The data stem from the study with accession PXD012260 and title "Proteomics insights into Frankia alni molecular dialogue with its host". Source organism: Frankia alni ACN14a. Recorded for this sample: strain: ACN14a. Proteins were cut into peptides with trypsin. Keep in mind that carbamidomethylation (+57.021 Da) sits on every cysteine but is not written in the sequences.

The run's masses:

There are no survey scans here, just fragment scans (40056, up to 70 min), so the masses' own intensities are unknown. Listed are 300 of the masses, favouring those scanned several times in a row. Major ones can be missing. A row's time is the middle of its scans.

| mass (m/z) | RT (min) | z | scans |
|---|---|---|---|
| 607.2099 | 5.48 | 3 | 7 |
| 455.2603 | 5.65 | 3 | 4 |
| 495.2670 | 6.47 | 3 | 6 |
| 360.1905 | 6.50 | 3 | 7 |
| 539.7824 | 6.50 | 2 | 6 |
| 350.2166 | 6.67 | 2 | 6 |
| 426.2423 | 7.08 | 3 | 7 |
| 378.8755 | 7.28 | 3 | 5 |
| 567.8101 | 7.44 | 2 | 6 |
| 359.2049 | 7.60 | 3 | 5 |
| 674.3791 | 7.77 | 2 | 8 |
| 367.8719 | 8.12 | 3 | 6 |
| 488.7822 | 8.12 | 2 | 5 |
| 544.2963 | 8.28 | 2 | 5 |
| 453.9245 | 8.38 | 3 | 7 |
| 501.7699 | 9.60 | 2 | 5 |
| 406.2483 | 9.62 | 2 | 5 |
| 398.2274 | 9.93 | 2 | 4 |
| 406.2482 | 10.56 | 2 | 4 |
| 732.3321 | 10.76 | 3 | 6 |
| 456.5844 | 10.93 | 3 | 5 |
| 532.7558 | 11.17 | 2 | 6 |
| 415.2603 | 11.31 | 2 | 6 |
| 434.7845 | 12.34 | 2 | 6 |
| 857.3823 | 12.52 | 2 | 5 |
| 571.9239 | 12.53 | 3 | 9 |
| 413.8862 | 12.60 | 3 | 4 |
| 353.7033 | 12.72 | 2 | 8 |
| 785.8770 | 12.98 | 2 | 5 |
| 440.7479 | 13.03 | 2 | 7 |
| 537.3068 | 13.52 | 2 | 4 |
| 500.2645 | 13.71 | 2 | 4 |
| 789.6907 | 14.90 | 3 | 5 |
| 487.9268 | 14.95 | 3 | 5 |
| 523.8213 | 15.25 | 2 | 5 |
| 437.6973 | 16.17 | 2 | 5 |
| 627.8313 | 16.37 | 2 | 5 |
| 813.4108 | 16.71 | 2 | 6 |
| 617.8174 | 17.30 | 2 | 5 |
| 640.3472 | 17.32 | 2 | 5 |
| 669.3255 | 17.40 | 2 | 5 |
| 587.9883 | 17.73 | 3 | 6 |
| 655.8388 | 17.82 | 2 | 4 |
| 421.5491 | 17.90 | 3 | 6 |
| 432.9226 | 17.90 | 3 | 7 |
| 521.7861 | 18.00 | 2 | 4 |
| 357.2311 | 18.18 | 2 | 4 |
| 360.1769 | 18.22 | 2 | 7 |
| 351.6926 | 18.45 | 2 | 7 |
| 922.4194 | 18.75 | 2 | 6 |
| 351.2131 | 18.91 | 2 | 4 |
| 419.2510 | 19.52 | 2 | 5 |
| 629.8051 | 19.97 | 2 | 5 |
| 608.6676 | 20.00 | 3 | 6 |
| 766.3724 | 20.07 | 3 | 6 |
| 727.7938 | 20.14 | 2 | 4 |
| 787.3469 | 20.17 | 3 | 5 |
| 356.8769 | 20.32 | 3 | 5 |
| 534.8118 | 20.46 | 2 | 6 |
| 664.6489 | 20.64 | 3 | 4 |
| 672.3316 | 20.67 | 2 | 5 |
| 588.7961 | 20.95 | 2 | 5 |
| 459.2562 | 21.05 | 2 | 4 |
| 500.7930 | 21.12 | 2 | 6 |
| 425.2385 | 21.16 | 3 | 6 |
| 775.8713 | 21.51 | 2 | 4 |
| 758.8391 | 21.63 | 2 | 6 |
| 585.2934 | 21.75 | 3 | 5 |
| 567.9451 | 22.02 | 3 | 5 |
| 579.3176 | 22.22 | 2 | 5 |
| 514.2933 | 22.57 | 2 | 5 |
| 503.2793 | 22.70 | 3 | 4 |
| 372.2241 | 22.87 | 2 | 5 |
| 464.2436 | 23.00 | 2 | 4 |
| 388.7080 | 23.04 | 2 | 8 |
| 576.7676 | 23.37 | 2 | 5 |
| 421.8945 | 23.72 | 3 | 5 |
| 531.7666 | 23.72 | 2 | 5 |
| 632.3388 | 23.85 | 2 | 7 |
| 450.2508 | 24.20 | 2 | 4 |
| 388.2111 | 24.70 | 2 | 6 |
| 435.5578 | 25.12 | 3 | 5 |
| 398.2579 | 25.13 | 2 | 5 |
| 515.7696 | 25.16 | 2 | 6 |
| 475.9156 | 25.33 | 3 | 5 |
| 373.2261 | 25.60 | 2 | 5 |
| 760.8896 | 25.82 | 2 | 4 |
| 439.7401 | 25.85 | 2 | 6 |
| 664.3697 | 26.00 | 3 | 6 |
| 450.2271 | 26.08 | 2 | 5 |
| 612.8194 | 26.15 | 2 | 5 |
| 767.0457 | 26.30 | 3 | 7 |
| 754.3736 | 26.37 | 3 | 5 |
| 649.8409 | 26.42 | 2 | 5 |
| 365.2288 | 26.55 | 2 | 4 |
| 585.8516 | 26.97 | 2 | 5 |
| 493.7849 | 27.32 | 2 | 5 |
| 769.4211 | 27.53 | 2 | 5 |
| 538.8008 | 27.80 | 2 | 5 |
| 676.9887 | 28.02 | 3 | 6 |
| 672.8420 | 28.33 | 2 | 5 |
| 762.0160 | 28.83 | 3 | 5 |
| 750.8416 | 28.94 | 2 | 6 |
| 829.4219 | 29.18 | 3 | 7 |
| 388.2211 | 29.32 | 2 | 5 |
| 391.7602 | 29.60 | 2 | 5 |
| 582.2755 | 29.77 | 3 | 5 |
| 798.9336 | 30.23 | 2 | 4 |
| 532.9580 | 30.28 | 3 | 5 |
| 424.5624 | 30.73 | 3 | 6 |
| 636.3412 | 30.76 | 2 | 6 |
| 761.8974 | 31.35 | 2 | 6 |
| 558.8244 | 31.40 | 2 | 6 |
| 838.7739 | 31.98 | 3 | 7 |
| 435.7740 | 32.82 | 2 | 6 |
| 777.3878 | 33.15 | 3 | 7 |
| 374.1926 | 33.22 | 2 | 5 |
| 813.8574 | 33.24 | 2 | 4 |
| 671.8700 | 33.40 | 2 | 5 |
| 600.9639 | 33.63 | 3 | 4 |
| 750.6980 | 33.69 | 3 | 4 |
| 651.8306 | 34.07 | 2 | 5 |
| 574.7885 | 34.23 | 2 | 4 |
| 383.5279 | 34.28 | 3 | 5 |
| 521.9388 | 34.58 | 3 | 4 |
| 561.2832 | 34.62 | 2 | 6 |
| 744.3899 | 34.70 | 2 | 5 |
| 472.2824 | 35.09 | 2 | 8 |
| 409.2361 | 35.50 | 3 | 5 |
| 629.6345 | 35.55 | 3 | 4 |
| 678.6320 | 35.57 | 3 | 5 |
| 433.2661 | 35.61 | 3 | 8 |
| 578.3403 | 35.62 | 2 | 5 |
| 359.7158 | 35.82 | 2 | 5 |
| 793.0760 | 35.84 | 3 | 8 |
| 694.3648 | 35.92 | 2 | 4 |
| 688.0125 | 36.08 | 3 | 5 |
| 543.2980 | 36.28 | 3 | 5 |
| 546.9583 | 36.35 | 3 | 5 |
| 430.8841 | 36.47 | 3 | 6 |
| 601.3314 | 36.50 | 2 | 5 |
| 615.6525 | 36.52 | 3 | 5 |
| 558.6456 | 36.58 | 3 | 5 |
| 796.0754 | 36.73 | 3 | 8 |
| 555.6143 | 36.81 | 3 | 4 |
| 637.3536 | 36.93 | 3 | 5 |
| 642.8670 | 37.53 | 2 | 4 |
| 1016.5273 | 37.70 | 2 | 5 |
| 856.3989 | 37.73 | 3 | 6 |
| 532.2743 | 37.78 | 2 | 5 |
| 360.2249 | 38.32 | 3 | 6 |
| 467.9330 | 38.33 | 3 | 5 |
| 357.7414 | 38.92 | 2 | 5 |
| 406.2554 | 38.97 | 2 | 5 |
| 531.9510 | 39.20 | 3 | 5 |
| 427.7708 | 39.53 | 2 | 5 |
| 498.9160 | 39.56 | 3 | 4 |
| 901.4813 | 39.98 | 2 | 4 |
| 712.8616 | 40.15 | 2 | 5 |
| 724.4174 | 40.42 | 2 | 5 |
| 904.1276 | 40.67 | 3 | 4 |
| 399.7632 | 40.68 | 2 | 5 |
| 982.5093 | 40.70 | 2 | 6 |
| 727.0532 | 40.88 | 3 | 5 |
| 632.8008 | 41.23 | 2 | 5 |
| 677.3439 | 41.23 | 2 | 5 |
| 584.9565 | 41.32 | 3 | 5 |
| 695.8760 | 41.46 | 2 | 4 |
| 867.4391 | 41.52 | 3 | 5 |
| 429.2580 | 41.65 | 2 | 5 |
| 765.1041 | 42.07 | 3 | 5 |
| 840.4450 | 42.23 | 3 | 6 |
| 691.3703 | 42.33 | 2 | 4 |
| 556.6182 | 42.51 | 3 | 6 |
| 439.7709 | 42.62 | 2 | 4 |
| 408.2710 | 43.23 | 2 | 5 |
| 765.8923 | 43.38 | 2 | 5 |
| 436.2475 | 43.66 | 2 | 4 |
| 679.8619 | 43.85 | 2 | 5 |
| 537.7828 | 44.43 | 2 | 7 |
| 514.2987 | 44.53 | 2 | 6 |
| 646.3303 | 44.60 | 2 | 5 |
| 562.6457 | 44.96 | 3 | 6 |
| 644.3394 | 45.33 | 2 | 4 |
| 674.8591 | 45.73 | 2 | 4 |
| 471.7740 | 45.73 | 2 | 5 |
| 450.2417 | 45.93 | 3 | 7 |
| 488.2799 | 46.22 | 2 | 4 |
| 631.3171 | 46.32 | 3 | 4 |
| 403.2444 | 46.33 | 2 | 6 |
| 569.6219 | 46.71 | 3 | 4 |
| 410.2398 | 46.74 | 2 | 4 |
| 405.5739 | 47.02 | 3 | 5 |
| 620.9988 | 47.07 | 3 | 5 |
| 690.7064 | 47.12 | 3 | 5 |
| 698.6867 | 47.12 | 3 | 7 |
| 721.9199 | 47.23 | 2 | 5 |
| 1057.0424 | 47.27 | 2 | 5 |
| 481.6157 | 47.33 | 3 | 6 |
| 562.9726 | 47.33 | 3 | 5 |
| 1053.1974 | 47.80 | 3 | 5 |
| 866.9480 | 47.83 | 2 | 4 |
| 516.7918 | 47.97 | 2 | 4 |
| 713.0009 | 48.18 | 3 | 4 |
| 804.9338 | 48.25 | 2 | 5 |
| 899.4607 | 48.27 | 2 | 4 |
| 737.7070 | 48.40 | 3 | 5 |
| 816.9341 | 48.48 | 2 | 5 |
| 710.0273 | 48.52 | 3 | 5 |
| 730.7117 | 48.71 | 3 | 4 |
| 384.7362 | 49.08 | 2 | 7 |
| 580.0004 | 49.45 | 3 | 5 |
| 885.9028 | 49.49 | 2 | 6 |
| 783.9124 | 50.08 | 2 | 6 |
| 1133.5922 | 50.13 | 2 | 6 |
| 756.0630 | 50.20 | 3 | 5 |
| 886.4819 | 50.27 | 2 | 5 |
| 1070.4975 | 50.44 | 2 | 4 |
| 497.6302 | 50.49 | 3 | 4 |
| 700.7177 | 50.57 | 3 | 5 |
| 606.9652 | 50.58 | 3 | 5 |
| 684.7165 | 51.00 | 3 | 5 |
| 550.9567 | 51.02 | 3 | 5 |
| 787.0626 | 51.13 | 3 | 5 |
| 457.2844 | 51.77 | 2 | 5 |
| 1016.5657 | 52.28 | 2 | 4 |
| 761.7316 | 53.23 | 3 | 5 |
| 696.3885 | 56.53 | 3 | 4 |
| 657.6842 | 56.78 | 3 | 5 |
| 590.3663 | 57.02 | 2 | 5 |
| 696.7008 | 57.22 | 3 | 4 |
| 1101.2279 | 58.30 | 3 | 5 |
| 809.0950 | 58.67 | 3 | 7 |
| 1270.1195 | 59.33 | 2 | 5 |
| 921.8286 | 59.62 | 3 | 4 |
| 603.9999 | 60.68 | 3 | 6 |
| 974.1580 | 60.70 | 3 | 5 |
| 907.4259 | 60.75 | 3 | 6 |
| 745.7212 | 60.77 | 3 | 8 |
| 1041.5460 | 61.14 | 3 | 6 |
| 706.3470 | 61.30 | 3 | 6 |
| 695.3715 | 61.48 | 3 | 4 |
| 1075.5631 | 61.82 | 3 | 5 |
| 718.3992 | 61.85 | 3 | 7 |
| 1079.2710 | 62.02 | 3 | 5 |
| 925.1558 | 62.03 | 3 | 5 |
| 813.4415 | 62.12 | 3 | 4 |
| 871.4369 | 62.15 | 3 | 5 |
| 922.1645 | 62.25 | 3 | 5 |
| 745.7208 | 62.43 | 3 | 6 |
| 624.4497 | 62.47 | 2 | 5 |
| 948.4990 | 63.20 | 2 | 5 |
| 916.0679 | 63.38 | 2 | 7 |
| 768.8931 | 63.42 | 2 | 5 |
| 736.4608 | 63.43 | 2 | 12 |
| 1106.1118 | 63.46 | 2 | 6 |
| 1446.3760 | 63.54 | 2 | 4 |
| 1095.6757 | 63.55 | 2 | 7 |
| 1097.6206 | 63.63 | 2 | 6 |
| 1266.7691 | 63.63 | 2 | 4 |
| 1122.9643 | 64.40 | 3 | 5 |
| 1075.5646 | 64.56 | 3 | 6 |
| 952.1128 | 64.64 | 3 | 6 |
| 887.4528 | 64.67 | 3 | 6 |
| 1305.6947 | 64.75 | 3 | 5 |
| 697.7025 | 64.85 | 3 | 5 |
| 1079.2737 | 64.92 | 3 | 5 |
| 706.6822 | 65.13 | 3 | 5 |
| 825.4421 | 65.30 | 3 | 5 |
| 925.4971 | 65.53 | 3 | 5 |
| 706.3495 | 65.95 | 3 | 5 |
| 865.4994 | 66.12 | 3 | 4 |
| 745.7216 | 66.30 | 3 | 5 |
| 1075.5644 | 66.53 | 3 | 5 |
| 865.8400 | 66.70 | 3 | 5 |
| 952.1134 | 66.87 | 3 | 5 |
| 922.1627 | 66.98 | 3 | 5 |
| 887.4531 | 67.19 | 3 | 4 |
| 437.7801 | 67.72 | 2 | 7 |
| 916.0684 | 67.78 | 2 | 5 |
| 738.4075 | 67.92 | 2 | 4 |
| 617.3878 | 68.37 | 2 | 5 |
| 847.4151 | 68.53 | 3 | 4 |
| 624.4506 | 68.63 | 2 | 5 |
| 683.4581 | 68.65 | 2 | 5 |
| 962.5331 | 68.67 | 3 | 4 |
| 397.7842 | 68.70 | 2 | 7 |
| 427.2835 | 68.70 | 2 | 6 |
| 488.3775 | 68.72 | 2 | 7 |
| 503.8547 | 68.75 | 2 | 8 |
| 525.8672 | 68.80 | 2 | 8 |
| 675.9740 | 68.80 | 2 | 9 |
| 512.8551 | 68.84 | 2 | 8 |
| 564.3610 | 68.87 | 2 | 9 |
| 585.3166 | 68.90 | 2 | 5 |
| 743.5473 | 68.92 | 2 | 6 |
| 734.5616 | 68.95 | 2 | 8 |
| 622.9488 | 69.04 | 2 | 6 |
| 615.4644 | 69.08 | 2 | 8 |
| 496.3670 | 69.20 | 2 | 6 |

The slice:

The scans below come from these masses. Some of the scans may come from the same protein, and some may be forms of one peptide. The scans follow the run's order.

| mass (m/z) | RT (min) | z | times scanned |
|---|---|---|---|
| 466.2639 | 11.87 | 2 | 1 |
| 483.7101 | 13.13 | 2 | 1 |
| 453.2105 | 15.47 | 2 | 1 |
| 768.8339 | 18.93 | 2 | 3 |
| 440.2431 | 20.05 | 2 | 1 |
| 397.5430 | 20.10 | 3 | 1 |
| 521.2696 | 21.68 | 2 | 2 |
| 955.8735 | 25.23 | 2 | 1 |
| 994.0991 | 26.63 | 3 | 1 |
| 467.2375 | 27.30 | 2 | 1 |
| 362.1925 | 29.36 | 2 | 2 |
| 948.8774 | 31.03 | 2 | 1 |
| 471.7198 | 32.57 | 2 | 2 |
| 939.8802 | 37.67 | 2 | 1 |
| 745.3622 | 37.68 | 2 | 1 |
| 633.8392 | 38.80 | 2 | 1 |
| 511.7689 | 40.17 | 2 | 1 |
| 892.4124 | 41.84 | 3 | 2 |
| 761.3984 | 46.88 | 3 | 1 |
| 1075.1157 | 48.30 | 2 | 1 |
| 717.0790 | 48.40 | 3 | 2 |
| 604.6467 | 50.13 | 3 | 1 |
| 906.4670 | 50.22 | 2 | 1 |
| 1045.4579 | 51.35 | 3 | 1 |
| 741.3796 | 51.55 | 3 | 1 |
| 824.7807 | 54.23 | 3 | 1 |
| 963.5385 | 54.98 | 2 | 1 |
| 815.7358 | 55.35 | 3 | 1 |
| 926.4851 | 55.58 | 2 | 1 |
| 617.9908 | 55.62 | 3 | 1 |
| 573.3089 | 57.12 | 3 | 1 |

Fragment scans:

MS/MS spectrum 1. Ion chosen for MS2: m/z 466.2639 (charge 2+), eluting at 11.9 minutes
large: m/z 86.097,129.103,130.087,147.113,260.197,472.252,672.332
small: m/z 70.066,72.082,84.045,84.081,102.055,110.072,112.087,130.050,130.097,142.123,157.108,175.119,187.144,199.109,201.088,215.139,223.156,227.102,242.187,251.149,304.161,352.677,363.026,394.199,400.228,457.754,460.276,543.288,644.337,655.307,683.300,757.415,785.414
Peak identities: b6 672.332, y1 147.113, L/I immonium 86.097, y1-H2O 129.103, y2 260.197, y1-NH3 130.087, b4 472.252, b5 543.288, a6 644.337, K-NH3 immonium 84.081, E immonium 102.055, b7 785.414, y7-H2O 757.415, y4 460.276, b6-NH3 655.307, y2-H2O 242.187, precursor-NH3^2 457.754, V immonium 72.082, internal-AE 201.088, E-H2O immonium 84.045, R-NH3 immonium 112.087
Peptide: RVTDAEIK 99%

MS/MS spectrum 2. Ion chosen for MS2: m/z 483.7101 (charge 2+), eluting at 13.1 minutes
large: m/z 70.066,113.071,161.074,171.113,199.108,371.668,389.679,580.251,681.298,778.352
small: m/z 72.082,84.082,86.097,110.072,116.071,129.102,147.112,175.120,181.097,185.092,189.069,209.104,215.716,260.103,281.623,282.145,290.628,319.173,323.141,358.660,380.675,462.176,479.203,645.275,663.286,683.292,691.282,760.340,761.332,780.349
Peak identities: y7^2 389.679, P immonium 70.066, y5 580.251, y7 778.352, y6 681.298, a2 161.074, internal-PT-CO 171.113, internal-PT 199.108, y4 479.203, b2 189.069, y1 175.120, y7-H2O^2 380.675, internal-PT-H2O 181.097, y3 319.173, y7-H2O 760.340, y6-H2O 663.286, y7-NH3 761.332, y5^2 290.628, y5-H2O^2 281.623, y4-NH3 462.176
Peptide: GMPTTCGSR 99%

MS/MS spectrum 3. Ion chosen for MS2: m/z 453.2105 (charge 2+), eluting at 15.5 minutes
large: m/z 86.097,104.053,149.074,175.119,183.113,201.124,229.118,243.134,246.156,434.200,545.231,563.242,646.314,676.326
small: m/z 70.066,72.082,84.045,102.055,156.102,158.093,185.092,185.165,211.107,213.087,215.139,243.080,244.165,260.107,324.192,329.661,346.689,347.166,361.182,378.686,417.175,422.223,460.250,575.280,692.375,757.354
Peak identities: M immonium 104.053, y2 246.156, y1 175.119, y6 646.314, b5 545.231, b2 260.107, y4 460.250, V immonium 72.082, y5 575.280, b2-NH3 243.080, y7-H2O^2 378.686, y1-NH3 158.093, y3 361.182, y7-NH3 757.354, Q-NH3 immonium 84.045
Peptide: MQADVDAR 99%
Probably mixed in: EVLESGDR (2+, m/z 452.72): b2 229.118, y3 347.166, y4 434.200, y5 563.242, y6 676.326

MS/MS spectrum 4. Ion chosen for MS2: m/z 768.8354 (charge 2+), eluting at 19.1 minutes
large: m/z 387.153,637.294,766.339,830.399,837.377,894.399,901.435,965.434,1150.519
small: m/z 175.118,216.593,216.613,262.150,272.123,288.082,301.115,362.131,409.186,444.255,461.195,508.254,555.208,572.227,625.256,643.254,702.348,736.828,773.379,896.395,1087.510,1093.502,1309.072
Peak identities: y8 894.399, y9 965.434, y9-CH4SO 901.435, y8-CH4SO 830.399, b4 387.153, y6 766.339, y11 1150.519, y5 637.294, y7 837.377, y1 175.118, internal-DGQ 301.115, y4 508.254, y7-CH4SO 773.379, b3 272.123, y2 262.150, b7-H2O 625.256, y3 409.186, internal-GDD 288.082, b6 572.227, b6-NH3 555.208, y10 1093.502, y4-CH4SO 444.255, precursor-CH4SO^2 736.828
Peptide: VGDDGQAGAEEVM[Oxidation]SR 99%

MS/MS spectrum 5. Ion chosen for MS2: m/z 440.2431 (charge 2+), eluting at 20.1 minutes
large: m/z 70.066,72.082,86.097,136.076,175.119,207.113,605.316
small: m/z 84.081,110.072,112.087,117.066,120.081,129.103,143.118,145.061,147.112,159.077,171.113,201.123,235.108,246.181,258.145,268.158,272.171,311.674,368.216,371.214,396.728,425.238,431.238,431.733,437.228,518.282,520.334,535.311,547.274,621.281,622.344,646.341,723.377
Peak identities: L/I immonium 86.097, y1 175.119, internal-SF-CO 207.113, y5-NH3 605.316, R-NH3 immonium 112.087, b3 258.145, y4-NH3 518.282, internal-GL-CO 143.118, precursor-H2O^2 431.238, internal-GL 171.113, b2 145.061, y7^2 396.728, y6^2 368.216, y5 622.344, y5^2 311.674, precursor-NH3^2 431.733, y3-NH3 371.214, F immonium 120.081, internal-SF 235.108, y4 535.311, a2 117.066, internal-LS 201.123, y4^2 268.158
Peptide: SGLSFGRR 99%

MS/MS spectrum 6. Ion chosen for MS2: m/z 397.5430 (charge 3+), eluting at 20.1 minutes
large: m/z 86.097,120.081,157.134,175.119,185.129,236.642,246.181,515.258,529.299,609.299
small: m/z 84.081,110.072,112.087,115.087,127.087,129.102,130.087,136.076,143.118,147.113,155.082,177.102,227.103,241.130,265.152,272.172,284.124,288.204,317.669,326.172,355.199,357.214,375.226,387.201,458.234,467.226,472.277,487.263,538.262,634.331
Peak identities: F immonium 120.081, b5 515.258, y5 529.299, y4^2 236.642, y2 246.181, y1-H2O 129.102, y4 472.277, internal-GPE 284.124, internal-PE 227.103, y1 147.113, K-NH3 immonium 84.081, internal-GP 155.082, y3-H2O 357.214, internal-GP-CO 127.087, a5 487.263, b3 387.201, y5^2 265.152, y1-NH3 130.087, internal-PEV 326.172, b2-NH3 241.130, b4 458.234, y3 375.226, R-NH3 immonium 112.087
Peptide: TREAGFGPEVK 99%

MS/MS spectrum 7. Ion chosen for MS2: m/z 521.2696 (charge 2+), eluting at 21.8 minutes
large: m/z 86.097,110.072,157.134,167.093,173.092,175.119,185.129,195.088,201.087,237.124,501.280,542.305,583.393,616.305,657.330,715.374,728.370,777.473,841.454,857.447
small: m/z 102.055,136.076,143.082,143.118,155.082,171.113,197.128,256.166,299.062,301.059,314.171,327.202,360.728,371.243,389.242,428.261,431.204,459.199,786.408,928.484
Peak identities: b2 201.087, L/I immonium 86.097, y7 728.370, a2 173.092, y6 657.330, internal-LA 185.129, y8 841.454, internal-LA-CO 157.134, y5 542.305, y1 175.119, b3 314.171, y4 428.261, internal-GP 155.082, E immonium 102.055, internal-PV 197.128, y3 371.243
Peptide: AELADNGPVR 99%

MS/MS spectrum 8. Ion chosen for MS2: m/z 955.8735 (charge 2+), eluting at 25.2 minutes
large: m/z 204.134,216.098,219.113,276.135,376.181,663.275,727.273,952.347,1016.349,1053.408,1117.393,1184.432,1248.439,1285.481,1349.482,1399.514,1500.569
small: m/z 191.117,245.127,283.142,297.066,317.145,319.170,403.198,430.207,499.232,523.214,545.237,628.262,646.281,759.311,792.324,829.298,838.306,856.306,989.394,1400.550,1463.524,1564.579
Peak identities: b3 276.135, y10 1117.393, b2 219.113, y11-CH4SO 1184.432, y11 1248.439, y7 727.273, y9-CH4SO 952.347, y2 204.134, y9 1016.349, y12-CH4SO 1285.481, y4 376.181, y14-CH4SO 1500.569, y12 1349.482, y7-CH4SO 663.275, internal-TN 216.098, y5 523.214, a2 191.117, y14 1564.579, internal-TNT 317.145, y8-H2O 838.306, y13 1463.524, b5-H2O 430.207, b7-NH3 646.281, y8 856.306, b6-NH3 545.237
Peptide: FAGATNTMTCEGM[Oxidation]M[Oxidation]GDGK 99%

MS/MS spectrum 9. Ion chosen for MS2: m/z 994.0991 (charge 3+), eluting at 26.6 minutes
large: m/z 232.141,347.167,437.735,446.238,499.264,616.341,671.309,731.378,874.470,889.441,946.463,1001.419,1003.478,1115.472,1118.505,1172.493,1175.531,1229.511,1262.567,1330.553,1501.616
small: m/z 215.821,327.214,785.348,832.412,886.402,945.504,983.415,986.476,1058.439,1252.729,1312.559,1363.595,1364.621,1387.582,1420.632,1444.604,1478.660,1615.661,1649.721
Peak identities: y2 232.141, y11 1003.478, y4 446.238, y6 616.341, y13 1175.531, y14 1262.567, y3 347.167, b11 1001.419, b7 671.309, b5 499.264, y9 889.441, y7 731.378, b13 1115.472, b14 1172.493, y12 1118.505, y10 946.463, b16 1330.553, b15 1229.511, b19 1501.616, b12 1058.439, b18 1444.604, y8 832.412, y15 1363.595, b16-H2O 1312.559, b10 886.402, y16 1420.632, b17 1387.582, b9 785.348, b3 327.214, b21 1615.661, b11-H2O 983.415
Peptide: RGIGDGDGGTDGGGGTGGGGGTSGDGGGTDGIVDGR isolated at M+2 99%

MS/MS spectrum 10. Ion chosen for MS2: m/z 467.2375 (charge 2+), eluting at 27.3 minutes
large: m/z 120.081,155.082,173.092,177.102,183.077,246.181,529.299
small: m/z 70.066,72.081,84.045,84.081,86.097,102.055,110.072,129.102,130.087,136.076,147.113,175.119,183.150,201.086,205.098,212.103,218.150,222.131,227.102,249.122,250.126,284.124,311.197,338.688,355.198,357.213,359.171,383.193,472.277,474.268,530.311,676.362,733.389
Against scan 6, this peptide measures about 257.15 Da lighter. Shared peaks include that scan's y1, y2, y4 and y5. Shifted by that mass: that scan's b4 to 201.086 (b2 here).
Peak identities: F immonium 120.081, y5 529.299, internal-GF-CO 177.102, a2 173.092, internal-GP 155.082, b2-H2O 183.077, y2 246.181, internal-GPE 284.124, y4 472.277, y1 147.113, y7 733.389, P immonium 70.066, a1 102.055, internal-GFGP 359.171, y1-H2O 129.102, internal-PE 227.102, y1-NH3 130.087, internal-GPEV 383.193, internal-GF 205.098, y6 676.362, b2 201.086, E-H2O immonium 84.045, V immonium 72.081, K-NH3 immonium 84.081, y3-H2O 357.213, y6^2 338.688
Peptide: EAGFGPEVK 99%

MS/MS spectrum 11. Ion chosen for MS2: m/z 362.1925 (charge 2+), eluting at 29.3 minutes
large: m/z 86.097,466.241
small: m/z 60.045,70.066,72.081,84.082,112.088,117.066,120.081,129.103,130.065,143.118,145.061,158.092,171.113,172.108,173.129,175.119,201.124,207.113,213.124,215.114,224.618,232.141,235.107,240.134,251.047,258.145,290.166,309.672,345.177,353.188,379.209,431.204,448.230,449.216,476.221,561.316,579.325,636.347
Relative to scan 5, this peptide measures about 156.10 Da lighter. Shared peaks include that scan's b2, b3 and y1. Moved by the same mass, divided by the ion's charge: that scan's y4 to 379.209 (y3 here), y5 to 466.241 (y4 here), y6^2 to 290.166 (y5^2 here).
Peak identities: L/I immonium 86.097, y4 466.241, y3 379.209, b2 145.061, a1 60.045, y1 175.119, a2 117.066, y5 579.325, internal-GL-CO 143.118, y2-NH3 215.114, y2 232.141, b3 258.145, y6 636.347, internal-SF-CO 207.113, internal-LS 201.124, F immonium 120.081, y1-NH3 158.092, internal-LS-CO 173.129, y6-H2O^2 309.672, internal-GL 171.113, internal-SF 235.107, y4-H2O 448.230, y4-NH3 449.216, R-NH3 immonium 112.088, b3-H2O 240.134, precursor-H2O^2 353.188, b4 345.177, y4-H2O^2 224.618, y5-H2O 561.316, y5^2 290.166
Peptide: SGLSFGR 99%

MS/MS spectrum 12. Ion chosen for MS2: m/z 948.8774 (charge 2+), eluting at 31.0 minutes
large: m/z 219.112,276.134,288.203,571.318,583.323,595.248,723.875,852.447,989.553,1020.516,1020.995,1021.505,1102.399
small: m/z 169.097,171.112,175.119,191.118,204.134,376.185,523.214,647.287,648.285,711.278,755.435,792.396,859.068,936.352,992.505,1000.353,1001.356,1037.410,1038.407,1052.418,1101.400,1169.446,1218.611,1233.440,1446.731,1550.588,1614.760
Peak identities: b3 276.134, b2 219.112, y10 M+1 1102.399, y4 376.185, y10 1101.400, y2 204.134, a2 191.118, b10-NH3 1038.407, y7 711.278, y9 M+1 1001.356, y5 523.214, b10-H2O 1037.410, y9-CH4SO 936.352, y9 1000.353
Peptide: FAGATNTMTCEGMM[Oxidation]GDGK isolated at M+2 80%; else FAGATNTMTCEGM[Oxidation]MGDGK isolated at M+2 5%
Positional isomers that this scan does not fully resolve.

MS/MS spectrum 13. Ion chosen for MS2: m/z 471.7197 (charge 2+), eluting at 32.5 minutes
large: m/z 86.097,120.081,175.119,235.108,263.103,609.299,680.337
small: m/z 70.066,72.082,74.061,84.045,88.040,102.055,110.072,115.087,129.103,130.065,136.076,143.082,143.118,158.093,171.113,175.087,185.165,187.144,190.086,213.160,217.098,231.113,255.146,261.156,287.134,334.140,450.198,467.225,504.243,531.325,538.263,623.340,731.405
Peak identities: a2 235.108, y6 680.337, b2 263.103, y1 175.119, y5 609.299, F immonium 120.081, y4 538.263, Y immonium 136.076, b3 334.140, y3 467.225, internal-AA-CO 115.087, internal-AA 143.082, y1-NH3 158.093, y2-NH3 287.134, a1 88.040, E-H2O immonium 84.045, y3-NH3 450.198, E immonium 102.055
Peptide: DFAAAYER 99%

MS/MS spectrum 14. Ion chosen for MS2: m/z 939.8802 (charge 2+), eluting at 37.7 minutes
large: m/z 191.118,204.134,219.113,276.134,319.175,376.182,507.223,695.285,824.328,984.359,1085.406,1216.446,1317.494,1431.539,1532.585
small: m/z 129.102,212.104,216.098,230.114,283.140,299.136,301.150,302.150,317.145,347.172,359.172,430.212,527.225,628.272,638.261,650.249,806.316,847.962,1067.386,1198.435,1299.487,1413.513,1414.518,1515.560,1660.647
Relative to scan 8, this peptide measures about 31.99 Da lighter. The peaks in common include that scan's b2, b3, y2 and y4. Moved by the same mass: scan 8's y7 to 695.285, y8 to 824.328, y9 to 984.359, y10 to 1085.406, y11 to 1216.446.
Peak identities: y10 1085.406, b3 276.134, y11 1216.446, y5 507.223, y7 695.285, y9 984.359, y4 376.182, y2 204.134, y12 1317.494, b2 219.113, a2 191.118, y13 1431.539, y14 1532.585, y8 824.328, a4 319.175, internal-TN 216.098, y6 638.261, b4 347.172, y13-NH3 1414.518, b5-H2O 430.212, y1-H2O 129.102, internal-GAT-H2O 212.104, y16 1660.647, internal-GAT 230.114, y14-NH3 1515.560, y10-H2O 1067.386, y11-H2O 1198.435, y8-H2O 806.316, y3-H2O 301.150, internal-TNT 317.145, internal-TNT-H2O 299.136, y12-H2O^2 650.249, y12-H2O 1299.487
Peptide: FAGATNTMTCEGMMGDGK 99%

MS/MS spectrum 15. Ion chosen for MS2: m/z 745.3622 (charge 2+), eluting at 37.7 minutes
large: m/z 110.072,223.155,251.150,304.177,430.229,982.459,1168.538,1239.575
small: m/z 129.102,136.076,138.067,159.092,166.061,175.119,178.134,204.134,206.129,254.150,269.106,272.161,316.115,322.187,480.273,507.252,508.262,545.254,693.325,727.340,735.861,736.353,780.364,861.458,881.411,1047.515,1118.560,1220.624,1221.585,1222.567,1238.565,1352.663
Peak identities: b2 251.150, y11 1239.575, a2 223.155, H immonium 110.072, b3-H2O 304.177, y10 1168.538, y9 982.459, y12 1352.663, b3 322.187, y8 881.411, y1 175.119, precursor-H2O^2 736.353, y7 780.364, y5 507.252, W immonium 159.092, y6 693.325, b4 508.262, a4 480.273
Peptide: HLAWTTSWGSSTR 99%

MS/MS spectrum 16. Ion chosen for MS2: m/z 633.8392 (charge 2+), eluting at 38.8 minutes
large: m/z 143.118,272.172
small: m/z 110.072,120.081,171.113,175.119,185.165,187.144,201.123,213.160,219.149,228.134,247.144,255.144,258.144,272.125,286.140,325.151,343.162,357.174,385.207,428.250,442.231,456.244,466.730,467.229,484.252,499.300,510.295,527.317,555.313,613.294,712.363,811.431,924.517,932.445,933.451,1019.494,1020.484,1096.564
Peak identities: y2 272.172, a2 143.118, b2 171.113, y7 811.431, y6 712.363, b4 343.162, y1 175.119, y10 1096.564, internal-GDI 286.140, y4 484.252, b5 456.244, a5 428.250, y8 924.517, y5 613.294, internal-VGDI 385.207, y4-NH3 467.229, internal-VGD 272.125, b6 555.313, y2-NH3 255.144, b3 228.134, internal-IV 213.160, internal-IV-CO 185.165, b4-H2O 325.151, a6 527.317
Peptide: AVGDIVVEPDPR 99%

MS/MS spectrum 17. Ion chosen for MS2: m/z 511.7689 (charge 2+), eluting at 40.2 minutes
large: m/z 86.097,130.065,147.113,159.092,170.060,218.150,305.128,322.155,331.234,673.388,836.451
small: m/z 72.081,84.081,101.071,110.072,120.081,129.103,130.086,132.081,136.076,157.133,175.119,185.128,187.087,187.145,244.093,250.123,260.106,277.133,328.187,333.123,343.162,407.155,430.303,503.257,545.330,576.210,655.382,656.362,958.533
Peak identities: W immonium 159.092, L/I immonium 86.097, a2 322.155, y7 836.451, y2 218.150, y6 673.388, y1 147.113, y3 331.234, y6-NH3 656.362, internal-LA-CO 157.133, y5 545.330, y1-H2O 129.103, y4 430.303, internal-QDV 343.162, b4-NH3 576.210, Y immonium 136.076, K-NH3 immonium 84.081, y1-NH3 130.086, Q immonium 101.071, V immonium 72.081, internal-YQD 407.155, internal-LA 185.128, internal-DVL 328.187, precursor-NH3^2 503.257, y6-H2O 655.382, internal-QD 244.093
Peptide: WYQDVLAK 99%

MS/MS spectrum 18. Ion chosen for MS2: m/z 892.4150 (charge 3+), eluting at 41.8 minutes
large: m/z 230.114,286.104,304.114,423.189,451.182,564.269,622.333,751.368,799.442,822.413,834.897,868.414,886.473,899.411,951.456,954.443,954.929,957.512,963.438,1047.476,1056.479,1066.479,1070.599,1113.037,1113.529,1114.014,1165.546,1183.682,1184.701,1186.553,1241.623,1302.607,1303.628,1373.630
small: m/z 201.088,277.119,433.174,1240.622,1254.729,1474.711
Peak identities: y19^2 1056.479, y18-NH3^2 954.929, y10 1066.479, b3-H2O 286.104, b3 304.114, y20^2 M+1 1113.529, b4 451.182, y12 1302.607, y11 1165.546, y20^2 1113.037, y9 951.456, y17^2 899.411, b12 1373.630, y18-H2O^2 954.443, y16^2 834.897, y19-H2O^2 1047.476, y18^2 963.438, y6 622.333, y8 822.413, y7 751.368, y21^2 1186.553, a4 423.189, b5 564.269, internal-EF 277.119, b4-H2O 433.174, y14 1474.711, internal-EA 201.088
Peptide: SSEFLWQEGHTAHVDEAEAAAYAR 90%

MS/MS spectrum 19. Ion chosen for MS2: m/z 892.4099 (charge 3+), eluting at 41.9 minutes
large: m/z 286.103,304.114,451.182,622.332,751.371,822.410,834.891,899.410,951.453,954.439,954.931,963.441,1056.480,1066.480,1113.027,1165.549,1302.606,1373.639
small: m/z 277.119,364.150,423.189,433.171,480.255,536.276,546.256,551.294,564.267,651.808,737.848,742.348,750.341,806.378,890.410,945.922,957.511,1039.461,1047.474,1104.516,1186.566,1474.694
The same precursor as scan 18 and at about the same time. The peaks in common include scan 18's y12, y14, y16^2, y17^2, y18^2, y19^2, y20^2 and y21^2.
Peak identities: y19^2 1056.480, y10 1066.480, y18-NH3^2 954.931, b3-H2O 286.103, b3 304.114, b4 451.182, y11 1165.549, y12 1302.606, y20^2 1113.027, y9 951.453, y16^2 834.891, y17^2 899.410, y6 622.332, y18^2 963.441, y18-H2O^2 954.439, y7 751.371, y8 822.410, y19-H2O^2 1047.474, y14 1474.694, b5 564.267, y17-H2O^2 890.410, a4 423.189, internal-EF 277.119, b4-H2O 433.171, y5 551.294, b5-H2O 546.256, y21^2 1186.566, y15^2 806.378, internal-SEF 364.150, y4 480.255, y20-NH3^2 1104.516, y14^2 737.848, b6 750.341, y12^2 651.808
Peptide: SSEFLWQEGHTAHVDEAEAAAYAR 99%

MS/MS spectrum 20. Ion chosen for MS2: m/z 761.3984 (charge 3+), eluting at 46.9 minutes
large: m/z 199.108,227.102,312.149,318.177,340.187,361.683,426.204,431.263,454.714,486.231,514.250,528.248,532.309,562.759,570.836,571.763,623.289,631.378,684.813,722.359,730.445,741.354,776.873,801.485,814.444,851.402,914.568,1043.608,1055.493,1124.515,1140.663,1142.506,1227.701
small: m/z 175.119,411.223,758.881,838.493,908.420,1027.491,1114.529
Peak identities: b8^2 454.714, y12 1140.663, b5^2 312.149, b5 623.289, y9 801.485, y7 631.378, b10-H2O^2 562.759, y8 730.445, b7^2 426.204, b12^2 684.813, y4 318.177, b10^2 571.763, y10 914.568, y6 532.309, internal-PE 227.102, b6^2 361.683, b9 1055.493, b14^2 776.873, b6 722.359, b13^2 741.354, b10-H2O 1124.515, b4 486.231, b9^2 528.248, internal-PEL 340.187, y13 1227.701, y12^2 570.836, internal-PE-CO 199.108, y11 1043.608, b7 851.402, y5 431.263, a9 1027.491, b8 908.420, internal-PELA 411.223
Peptide: REAEHVEGFSPELAVVTIGGGK 99%

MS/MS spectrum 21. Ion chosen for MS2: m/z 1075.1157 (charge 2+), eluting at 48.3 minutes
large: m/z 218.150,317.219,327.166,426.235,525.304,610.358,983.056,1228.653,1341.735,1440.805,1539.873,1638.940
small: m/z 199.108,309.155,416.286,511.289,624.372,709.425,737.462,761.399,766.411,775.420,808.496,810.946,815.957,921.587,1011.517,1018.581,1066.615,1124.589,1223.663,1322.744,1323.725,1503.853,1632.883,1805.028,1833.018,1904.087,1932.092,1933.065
Peak identities: y18^2 983.056, y11 1228.653, y14 1539.873, y2 218.150, y13 1440.805, internal-PTQ 327.166, y3 317.219, internal-PTQV 426.235, y12 1341.735, internal-PTQVV 525.304, y15 1638.940, b6 610.358, internal-PTQ-H2O 309.155, b17 1833.018, b8 808.496, internal-PTQVVV 624.372, b18 1932.092, b7 709.425, y19^2 1018.581, b14 1503.853, precursor-NH3^2 1066.615, b9 921.587, b15 1632.883, y7 761.399, a17 1805.028, y12-H2O 1323.725, internal-PT 199.108, b5 511.289, a18 1904.087, y4 416.286
Peptide: LAPTQVVVLPVRDDETVVAK 99%

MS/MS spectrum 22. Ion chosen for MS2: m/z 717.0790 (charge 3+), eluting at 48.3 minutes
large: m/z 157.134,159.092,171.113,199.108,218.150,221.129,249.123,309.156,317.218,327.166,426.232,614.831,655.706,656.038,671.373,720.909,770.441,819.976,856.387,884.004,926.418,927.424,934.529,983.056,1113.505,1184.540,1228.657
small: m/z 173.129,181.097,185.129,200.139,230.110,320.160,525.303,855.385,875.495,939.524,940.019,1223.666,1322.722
The same neutral mass as scan 21, at another charge and at about the same time. Shared peaks include that scan's y2, y3, y11 and y18^2.
Peak identities: y14^2 770.441, y15^2 819.976, y16^2 884.004, y13^2 720.909, y17^2 934.529, y2 218.150, internal-PTQ 327.166, internal-PTQ-H2O 309.156, internal-VA 171.113, y18^3 M+1 656.038, internal-PT 199.108, y18^2 983.056, a2 157.134, internal-PTQV 426.232, y3 317.218, y18^3 655.706, y12^2 671.373, y11^2 614.831, y11 1228.657, y16-NH3^2 875.495, b2 185.129, y2-H2O 200.139, internal-PTQVV 525.303, internal-PT-H2O 181.097
Peptide: LAPTQVVVLPVRDDETVVAK 99%

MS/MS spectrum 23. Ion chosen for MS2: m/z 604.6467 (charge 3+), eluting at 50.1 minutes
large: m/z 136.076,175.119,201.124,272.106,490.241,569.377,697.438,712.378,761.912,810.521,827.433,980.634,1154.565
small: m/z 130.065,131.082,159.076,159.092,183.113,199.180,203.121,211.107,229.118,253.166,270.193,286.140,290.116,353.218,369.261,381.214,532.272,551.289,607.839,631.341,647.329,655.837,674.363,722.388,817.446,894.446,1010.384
Peak identities: y12^2 761.912, y11^2 712.378, y13^2 827.433, y1 175.119, y9 1154.565, y3 490.241, b3-H2O 272.106, Y immonium 136.076, a2 131.082, y5 674.363, y10^2 655.837, b2 159.076, W immonium 159.092, b3 290.116, y7 894.446, internal-IR 270.193, internal-VIR 369.261, y10-NH3^2 647.329
Peptide: GTMVIRPYGYAIWER 99%

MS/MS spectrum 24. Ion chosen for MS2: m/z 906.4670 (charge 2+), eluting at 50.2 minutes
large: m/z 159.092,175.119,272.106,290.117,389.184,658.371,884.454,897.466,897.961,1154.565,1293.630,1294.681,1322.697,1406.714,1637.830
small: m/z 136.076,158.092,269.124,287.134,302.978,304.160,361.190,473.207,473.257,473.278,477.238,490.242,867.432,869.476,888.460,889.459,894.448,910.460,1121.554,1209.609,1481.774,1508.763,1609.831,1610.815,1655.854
Same neutral mass as scan 23, at another charge and at about the same time. Shared peaks include that scan's b3, y1, y3, y7 and y9.
Peak identities: y1 175.119, y9 1154.565, precursor-NH3^2 897.961, b3-H2O 272.106, b6 658.371, b4 389.184, b14 1637.830, b12 1322.697, W immonium 159.092, precursor-H2O^2 897.466, y10-NH3 1293.630, y11-NH3 1406.714, b3 290.117, b11 1209.609, Y immonium 136.076, a4 361.190, y7 894.448, y2-NH3 287.134, y1-NH3 158.092, b13 1508.763, y2 304.160, y3 490.242, b10-NH3 1121.554
Peptide: GTMVIRPYGYAIWER 99%

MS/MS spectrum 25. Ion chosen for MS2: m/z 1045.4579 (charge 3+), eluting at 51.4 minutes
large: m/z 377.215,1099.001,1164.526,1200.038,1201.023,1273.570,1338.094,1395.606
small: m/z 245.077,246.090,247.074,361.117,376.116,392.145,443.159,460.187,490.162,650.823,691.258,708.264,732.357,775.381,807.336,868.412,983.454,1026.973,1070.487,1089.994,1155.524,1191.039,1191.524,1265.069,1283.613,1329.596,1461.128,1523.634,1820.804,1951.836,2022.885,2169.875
Peak identities: y20^2 1099.001, y22^2 1200.038, y21^2 1164.526, y23^2 1273.570, y3 377.215, y25^2 1395.606, y24^2 1338.094, y19^2 1070.487, y18^2 1026.973, y26^2 1461.128, y15^2 868.412, y17^2 983.454, internal-MDE 376.116, internal-NMDE 490.162, internal-NMD 361.117, y22-NH3^2 1191.524, y20-H2O^2 1089.994, y11^2 650.823, internal-DEF 392.145, internal-NM 246.090, y6 775.381, y11-NH3 1283.613, b7 807.336, b4 460.187, b4-NH3 443.159, y23-NH3^2 1265.069, internal-DE 245.077, y21-H2O^2 1155.524, internal-MD 247.074, y12^2 732.357, y22-H2O^2 1191.039
Peptide: VNMDEFAMGSSTENSAYGPTRNPWDTTR 99%

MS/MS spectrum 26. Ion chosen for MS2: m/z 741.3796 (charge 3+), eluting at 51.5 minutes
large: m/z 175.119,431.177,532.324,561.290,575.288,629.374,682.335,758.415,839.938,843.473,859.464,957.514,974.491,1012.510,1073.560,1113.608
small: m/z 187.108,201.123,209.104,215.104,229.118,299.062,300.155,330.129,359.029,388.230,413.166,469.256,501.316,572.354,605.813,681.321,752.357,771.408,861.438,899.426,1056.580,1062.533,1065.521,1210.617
Peak identities: y10 974.491, y7 629.374, y11 1073.560, y9 859.464, y16^2 839.938, b9 1012.510, b10^2 575.288, y8 758.415, b4 431.177, y1 175.119, b12^2 682.335, y12 1210.617, b8 899.426, y12^2 605.813, y15^2 771.408, b4-H2O 413.166, b2 215.104, internal-IHAF 469.256, b6 681.321, b7 752.357, y5 501.316, y4 388.230, internal-HA 209.104, b3 330.129, y6 572.354, a2 187.108
Peptide: VDDTIHAFLHVDTEGALAAAR 99%

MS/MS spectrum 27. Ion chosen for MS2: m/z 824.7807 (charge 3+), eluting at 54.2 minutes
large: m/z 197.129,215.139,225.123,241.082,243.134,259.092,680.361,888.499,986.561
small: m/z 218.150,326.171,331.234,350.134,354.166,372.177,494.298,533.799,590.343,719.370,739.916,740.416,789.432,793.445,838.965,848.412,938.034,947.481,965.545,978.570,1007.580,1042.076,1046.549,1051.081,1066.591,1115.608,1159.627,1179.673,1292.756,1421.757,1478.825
Peak identities: y18^2 986.561, a2 215.139, internal-PV 197.129, internal-EE 259.092, y16^2 888.499, b2-H2O 225.123, y6 680.361, internal-EE-H2O 241.082, b2 243.134, y20^2 1115.608, y7 793.445, b3-H2O 354.166, y19^2 1051.081, y2 218.150, y15^2 838.965, b3 372.177, y4 494.298, y17^2 938.034, y3 331.234, y14^2 789.432, internal-EPV 326.171, y13 1421.757, internal-GEY 350.134, y19-H2O^2 1042.076, y9 1007.580
Peptide: ELEEPVVVRPTSETIIGEYLAK 99%

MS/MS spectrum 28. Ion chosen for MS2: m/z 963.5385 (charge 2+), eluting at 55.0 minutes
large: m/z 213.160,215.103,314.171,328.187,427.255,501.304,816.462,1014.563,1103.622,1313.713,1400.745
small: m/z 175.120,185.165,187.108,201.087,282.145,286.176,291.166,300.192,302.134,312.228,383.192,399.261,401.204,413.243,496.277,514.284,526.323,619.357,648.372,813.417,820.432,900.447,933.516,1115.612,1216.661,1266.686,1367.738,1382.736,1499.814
Peak identities: b3 314.171, y13 1313.713, y14 1400.745, y5 501.304, b4 427.255, y10 1014.563, y8 816.462, internal-DVL 328.187, internal-VL 213.160, b2 215.103, a4 399.261, y6 648.372, y11 1115.612, y15 1499.814, internal-VL-CO 185.165, internal-TTPT 401.204, b5 526.323, a2 187.108, a3 286.176, y3 291.166, y12 1216.661, y14-H2O 1382.736, internal-VLV 312.228, internal-LVS 300.192
Peptide: VDVLVSPTTPTPAFPLGSK 90%
Probably mixed in: AELGSTTYGILSNPYLAR (2+, m/z 963.50): y1 175.120, b2 201.087, y5 619.357, y7 820.432, y8 933.516, y10 1103.622, y11 1266.686, y12 1367.738

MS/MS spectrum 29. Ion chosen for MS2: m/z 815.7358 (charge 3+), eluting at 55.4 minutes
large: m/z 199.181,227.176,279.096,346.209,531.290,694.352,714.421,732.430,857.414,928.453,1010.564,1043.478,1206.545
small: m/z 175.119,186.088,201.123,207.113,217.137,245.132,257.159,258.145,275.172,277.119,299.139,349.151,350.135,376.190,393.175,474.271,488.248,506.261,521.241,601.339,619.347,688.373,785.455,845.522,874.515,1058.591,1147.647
Peak identities: y6 694.352, y5 531.290, y7 857.414, a2 199.181, y9 1043.478, b2 227.176, y8 928.453, y10 1206.545, y3 346.209, b7 732.430, internal-YD 279.096, b7-H2O 714.421, internal-YDA 350.135, y2-NH3 258.145, y2 275.172, internal-LS 201.123, internal-GTYA 393.175, b11-H2O 1058.591, internal-YGQ 349.151, b8 845.522, y4 474.271, y2-H2O 257.159, internal-GQ 186.088
Peptide: IILGTYALSSGYYDAYYGQAQK 99%

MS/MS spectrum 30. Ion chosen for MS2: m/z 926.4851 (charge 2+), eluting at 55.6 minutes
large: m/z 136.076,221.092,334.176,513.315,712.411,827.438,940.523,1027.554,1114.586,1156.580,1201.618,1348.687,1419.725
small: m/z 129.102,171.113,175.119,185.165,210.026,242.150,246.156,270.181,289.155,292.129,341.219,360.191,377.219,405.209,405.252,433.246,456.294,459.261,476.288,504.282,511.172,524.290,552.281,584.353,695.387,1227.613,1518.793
Peak identities: y12 1201.618, y14 1419.725, y13 1348.687, b3 334.176, y11 1114.586, y7 712.411, b2 221.092, y10 1027.554, y8 827.438, y5 513.315, Y immonium 136.076, y9 940.523, y1 175.119, y6 584.353, internal-GLVA 341.219, internal-GLV 270.181, y4 456.294, a4 405.252, y15 1518.793, a5 476.288, b4 433.246, internal-GL 171.113, b5 504.282, y2 246.156, y7-NH3 695.387
Peptide: YGLVAFSSSLDQAGPLAR 99%

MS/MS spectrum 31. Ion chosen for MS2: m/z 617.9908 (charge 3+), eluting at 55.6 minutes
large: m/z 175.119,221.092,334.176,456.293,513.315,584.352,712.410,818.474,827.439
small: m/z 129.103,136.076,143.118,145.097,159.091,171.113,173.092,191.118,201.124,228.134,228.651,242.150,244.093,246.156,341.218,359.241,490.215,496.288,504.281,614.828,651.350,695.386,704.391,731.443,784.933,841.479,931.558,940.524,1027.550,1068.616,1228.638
Same neutral mass as scan 30, in a different charge state and at about the same time. Recurring here: that scan's y2, y4, y5, y6, y7, y8, y9 and y10.
Peak identities: y5 513.315, y6 584.352, y8 827.439, y4 456.293, y1 175.119, y7 712.410, b3 334.176, b2 221.092, Y immonium 136.076, internal-GL 171.113, internal-GL-CO 143.118, y7-NH3 695.386, internal-DQ 244.093, internal-GLVA 341.218, b5 504.281, y4^2 228.651, internal-SL 201.124, y2 246.156, y3 359.241, b6 651.350, y9 940.524, y5-NH3 496.288, y10 1027.550
Peptide: YGLVAFSSSLDQAGPLAR 99%
Probably mixed in: TALNLLCHLSGIATLTR (3+, m/z 618.68): b2 173.092, y7 731.443, y8 818.474, y9 931.558, y10 1068.616

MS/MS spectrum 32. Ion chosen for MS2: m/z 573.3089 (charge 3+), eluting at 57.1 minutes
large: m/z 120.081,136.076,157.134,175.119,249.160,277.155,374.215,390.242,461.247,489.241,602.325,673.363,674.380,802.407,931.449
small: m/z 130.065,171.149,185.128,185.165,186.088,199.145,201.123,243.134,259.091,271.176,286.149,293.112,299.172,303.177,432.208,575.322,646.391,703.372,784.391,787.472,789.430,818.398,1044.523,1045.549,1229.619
Peak identities: y4 489.241, y5 602.325, y3 374.215, y6 673.363, b2 277.155, a2 249.160, y7 802.407, Y immonium 136.076, y1 175.119, y8 931.449, b3 390.242, internal-AL-CO 157.134, internal-AL 185.128, internal-LE 243.134, y2 303.177, y12 1229.619, internal-GGAL 299.172, y7-H2O 784.391, b8 787.472, internal-EE 259.091, b10 1045.549, y2-NH3 286.149, internal-GGA 186.088
Peptide: LYLVGGALEEALDAQR 99%

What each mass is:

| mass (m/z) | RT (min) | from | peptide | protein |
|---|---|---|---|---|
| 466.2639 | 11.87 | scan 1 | RVTDAEIK | proS |
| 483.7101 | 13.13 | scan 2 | GMPTTCGSR | gatA |
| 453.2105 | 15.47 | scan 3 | MQADVDAR | proS |
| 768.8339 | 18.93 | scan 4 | VGDDGQAGAEEVM[Oxidation]SR | gatA |
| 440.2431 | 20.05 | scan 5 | SGLSFGRR | proS |
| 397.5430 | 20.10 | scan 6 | TREAGFGPEVK | gatA |
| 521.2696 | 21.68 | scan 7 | AELADNGPVR | proS |
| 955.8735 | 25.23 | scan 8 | FAGATNTMTCEGM[Oxidation]M[Oxidation]GDGK | proS |
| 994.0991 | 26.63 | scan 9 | RGIGDGDGGTDGGGGTGGGGGTSGDGGGTDGIVDGR isolated at M+2 | cobQ |
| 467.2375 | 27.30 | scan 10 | EAGFGPEVK | gatA |
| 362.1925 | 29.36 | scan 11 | SGLSFGR | proS |
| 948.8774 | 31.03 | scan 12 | FAGATNTMTCEGMM[Oxidation]GDGK isolated at M+2 (site uncertain) | proS |
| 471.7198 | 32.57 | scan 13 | DFAAAYER | gatA |
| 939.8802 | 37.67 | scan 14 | FAGATNTMTCEGMMGDGK | proS |
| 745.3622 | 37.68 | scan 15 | HLAWTTSWGSSTR | proS |
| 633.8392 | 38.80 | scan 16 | AVGDIVVEPDPR | cobQ |
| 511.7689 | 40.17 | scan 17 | WYQDVLAK | proS |
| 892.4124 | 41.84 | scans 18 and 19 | SSEFLWQEGHTAHVDEAEAAAYAR | proS |
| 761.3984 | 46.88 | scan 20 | REAEHVEGFSPELAVVTIGGGK | proS |
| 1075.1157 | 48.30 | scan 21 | LAPTQVVVLPVRDDETVVAK | proS |
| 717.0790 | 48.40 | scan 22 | LAPTQVVVLPVRDDETVVAK | proS |
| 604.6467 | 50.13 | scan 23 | GTMVIRPYGYAIWER | proS |
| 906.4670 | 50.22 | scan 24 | GTMVIRPYGYAIWER | proS |
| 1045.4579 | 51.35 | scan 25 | VNMDEFAMGSSTENSAYGPTRNPWDTTR | gatA |
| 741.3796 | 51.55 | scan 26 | VDDTIHAFLHVDTEGALAAAR | gatA |
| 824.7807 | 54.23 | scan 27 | ELEEPVVVRPTSETIIGEYLAK | proS |
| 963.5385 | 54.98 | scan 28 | VDVLVSPTTPTPAFPLGSK | gatA |
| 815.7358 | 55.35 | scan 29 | IILGTYALSSGYYDAYYGQAQK | gatA |
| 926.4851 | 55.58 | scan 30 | YGLVAFSSSLDQAGPLAR | gatA |
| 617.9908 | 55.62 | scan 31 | YGLVAFSSSLDQAGPLAR | gatA |
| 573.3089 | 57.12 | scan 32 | LYLVGGALEEALDAQR | gatA |

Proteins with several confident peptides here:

- Scans 1, 3, 5, 7, 8, 11, 12, 14, 15, 17, 18, 19, 20, 21, 22, 23, 24 and 27: 13 peptides of Proline--tRNA ligase (proS, Q0RBM4). These scans cover residues 14-54, 76-119, 150-173, 203-220, 250-262, 283-302 and 323-337 of its 468 residues.
- Scans 2, 4, 6, 10, 13, 25, 26, 28, 29, 30, 31 and 32: 11 peptides of Glutamyl-tRNA(Gln) amidotransferase subunit A (gatA, Q0RDI2). These scans cover residues 61-81, 111-119, 147-174, 226-243, 359-384, 387-408, 416-442 and 493-508 of its 519 residues.
- Scans 9 and 16: 2 peptides of Lipid II isoglutaminyl synthase (glutamine-hydrolyzing) subunit GatD (cobQ, Q0RSZ1). These scans cover residues 137-148 and 180-215 of its 267 residues.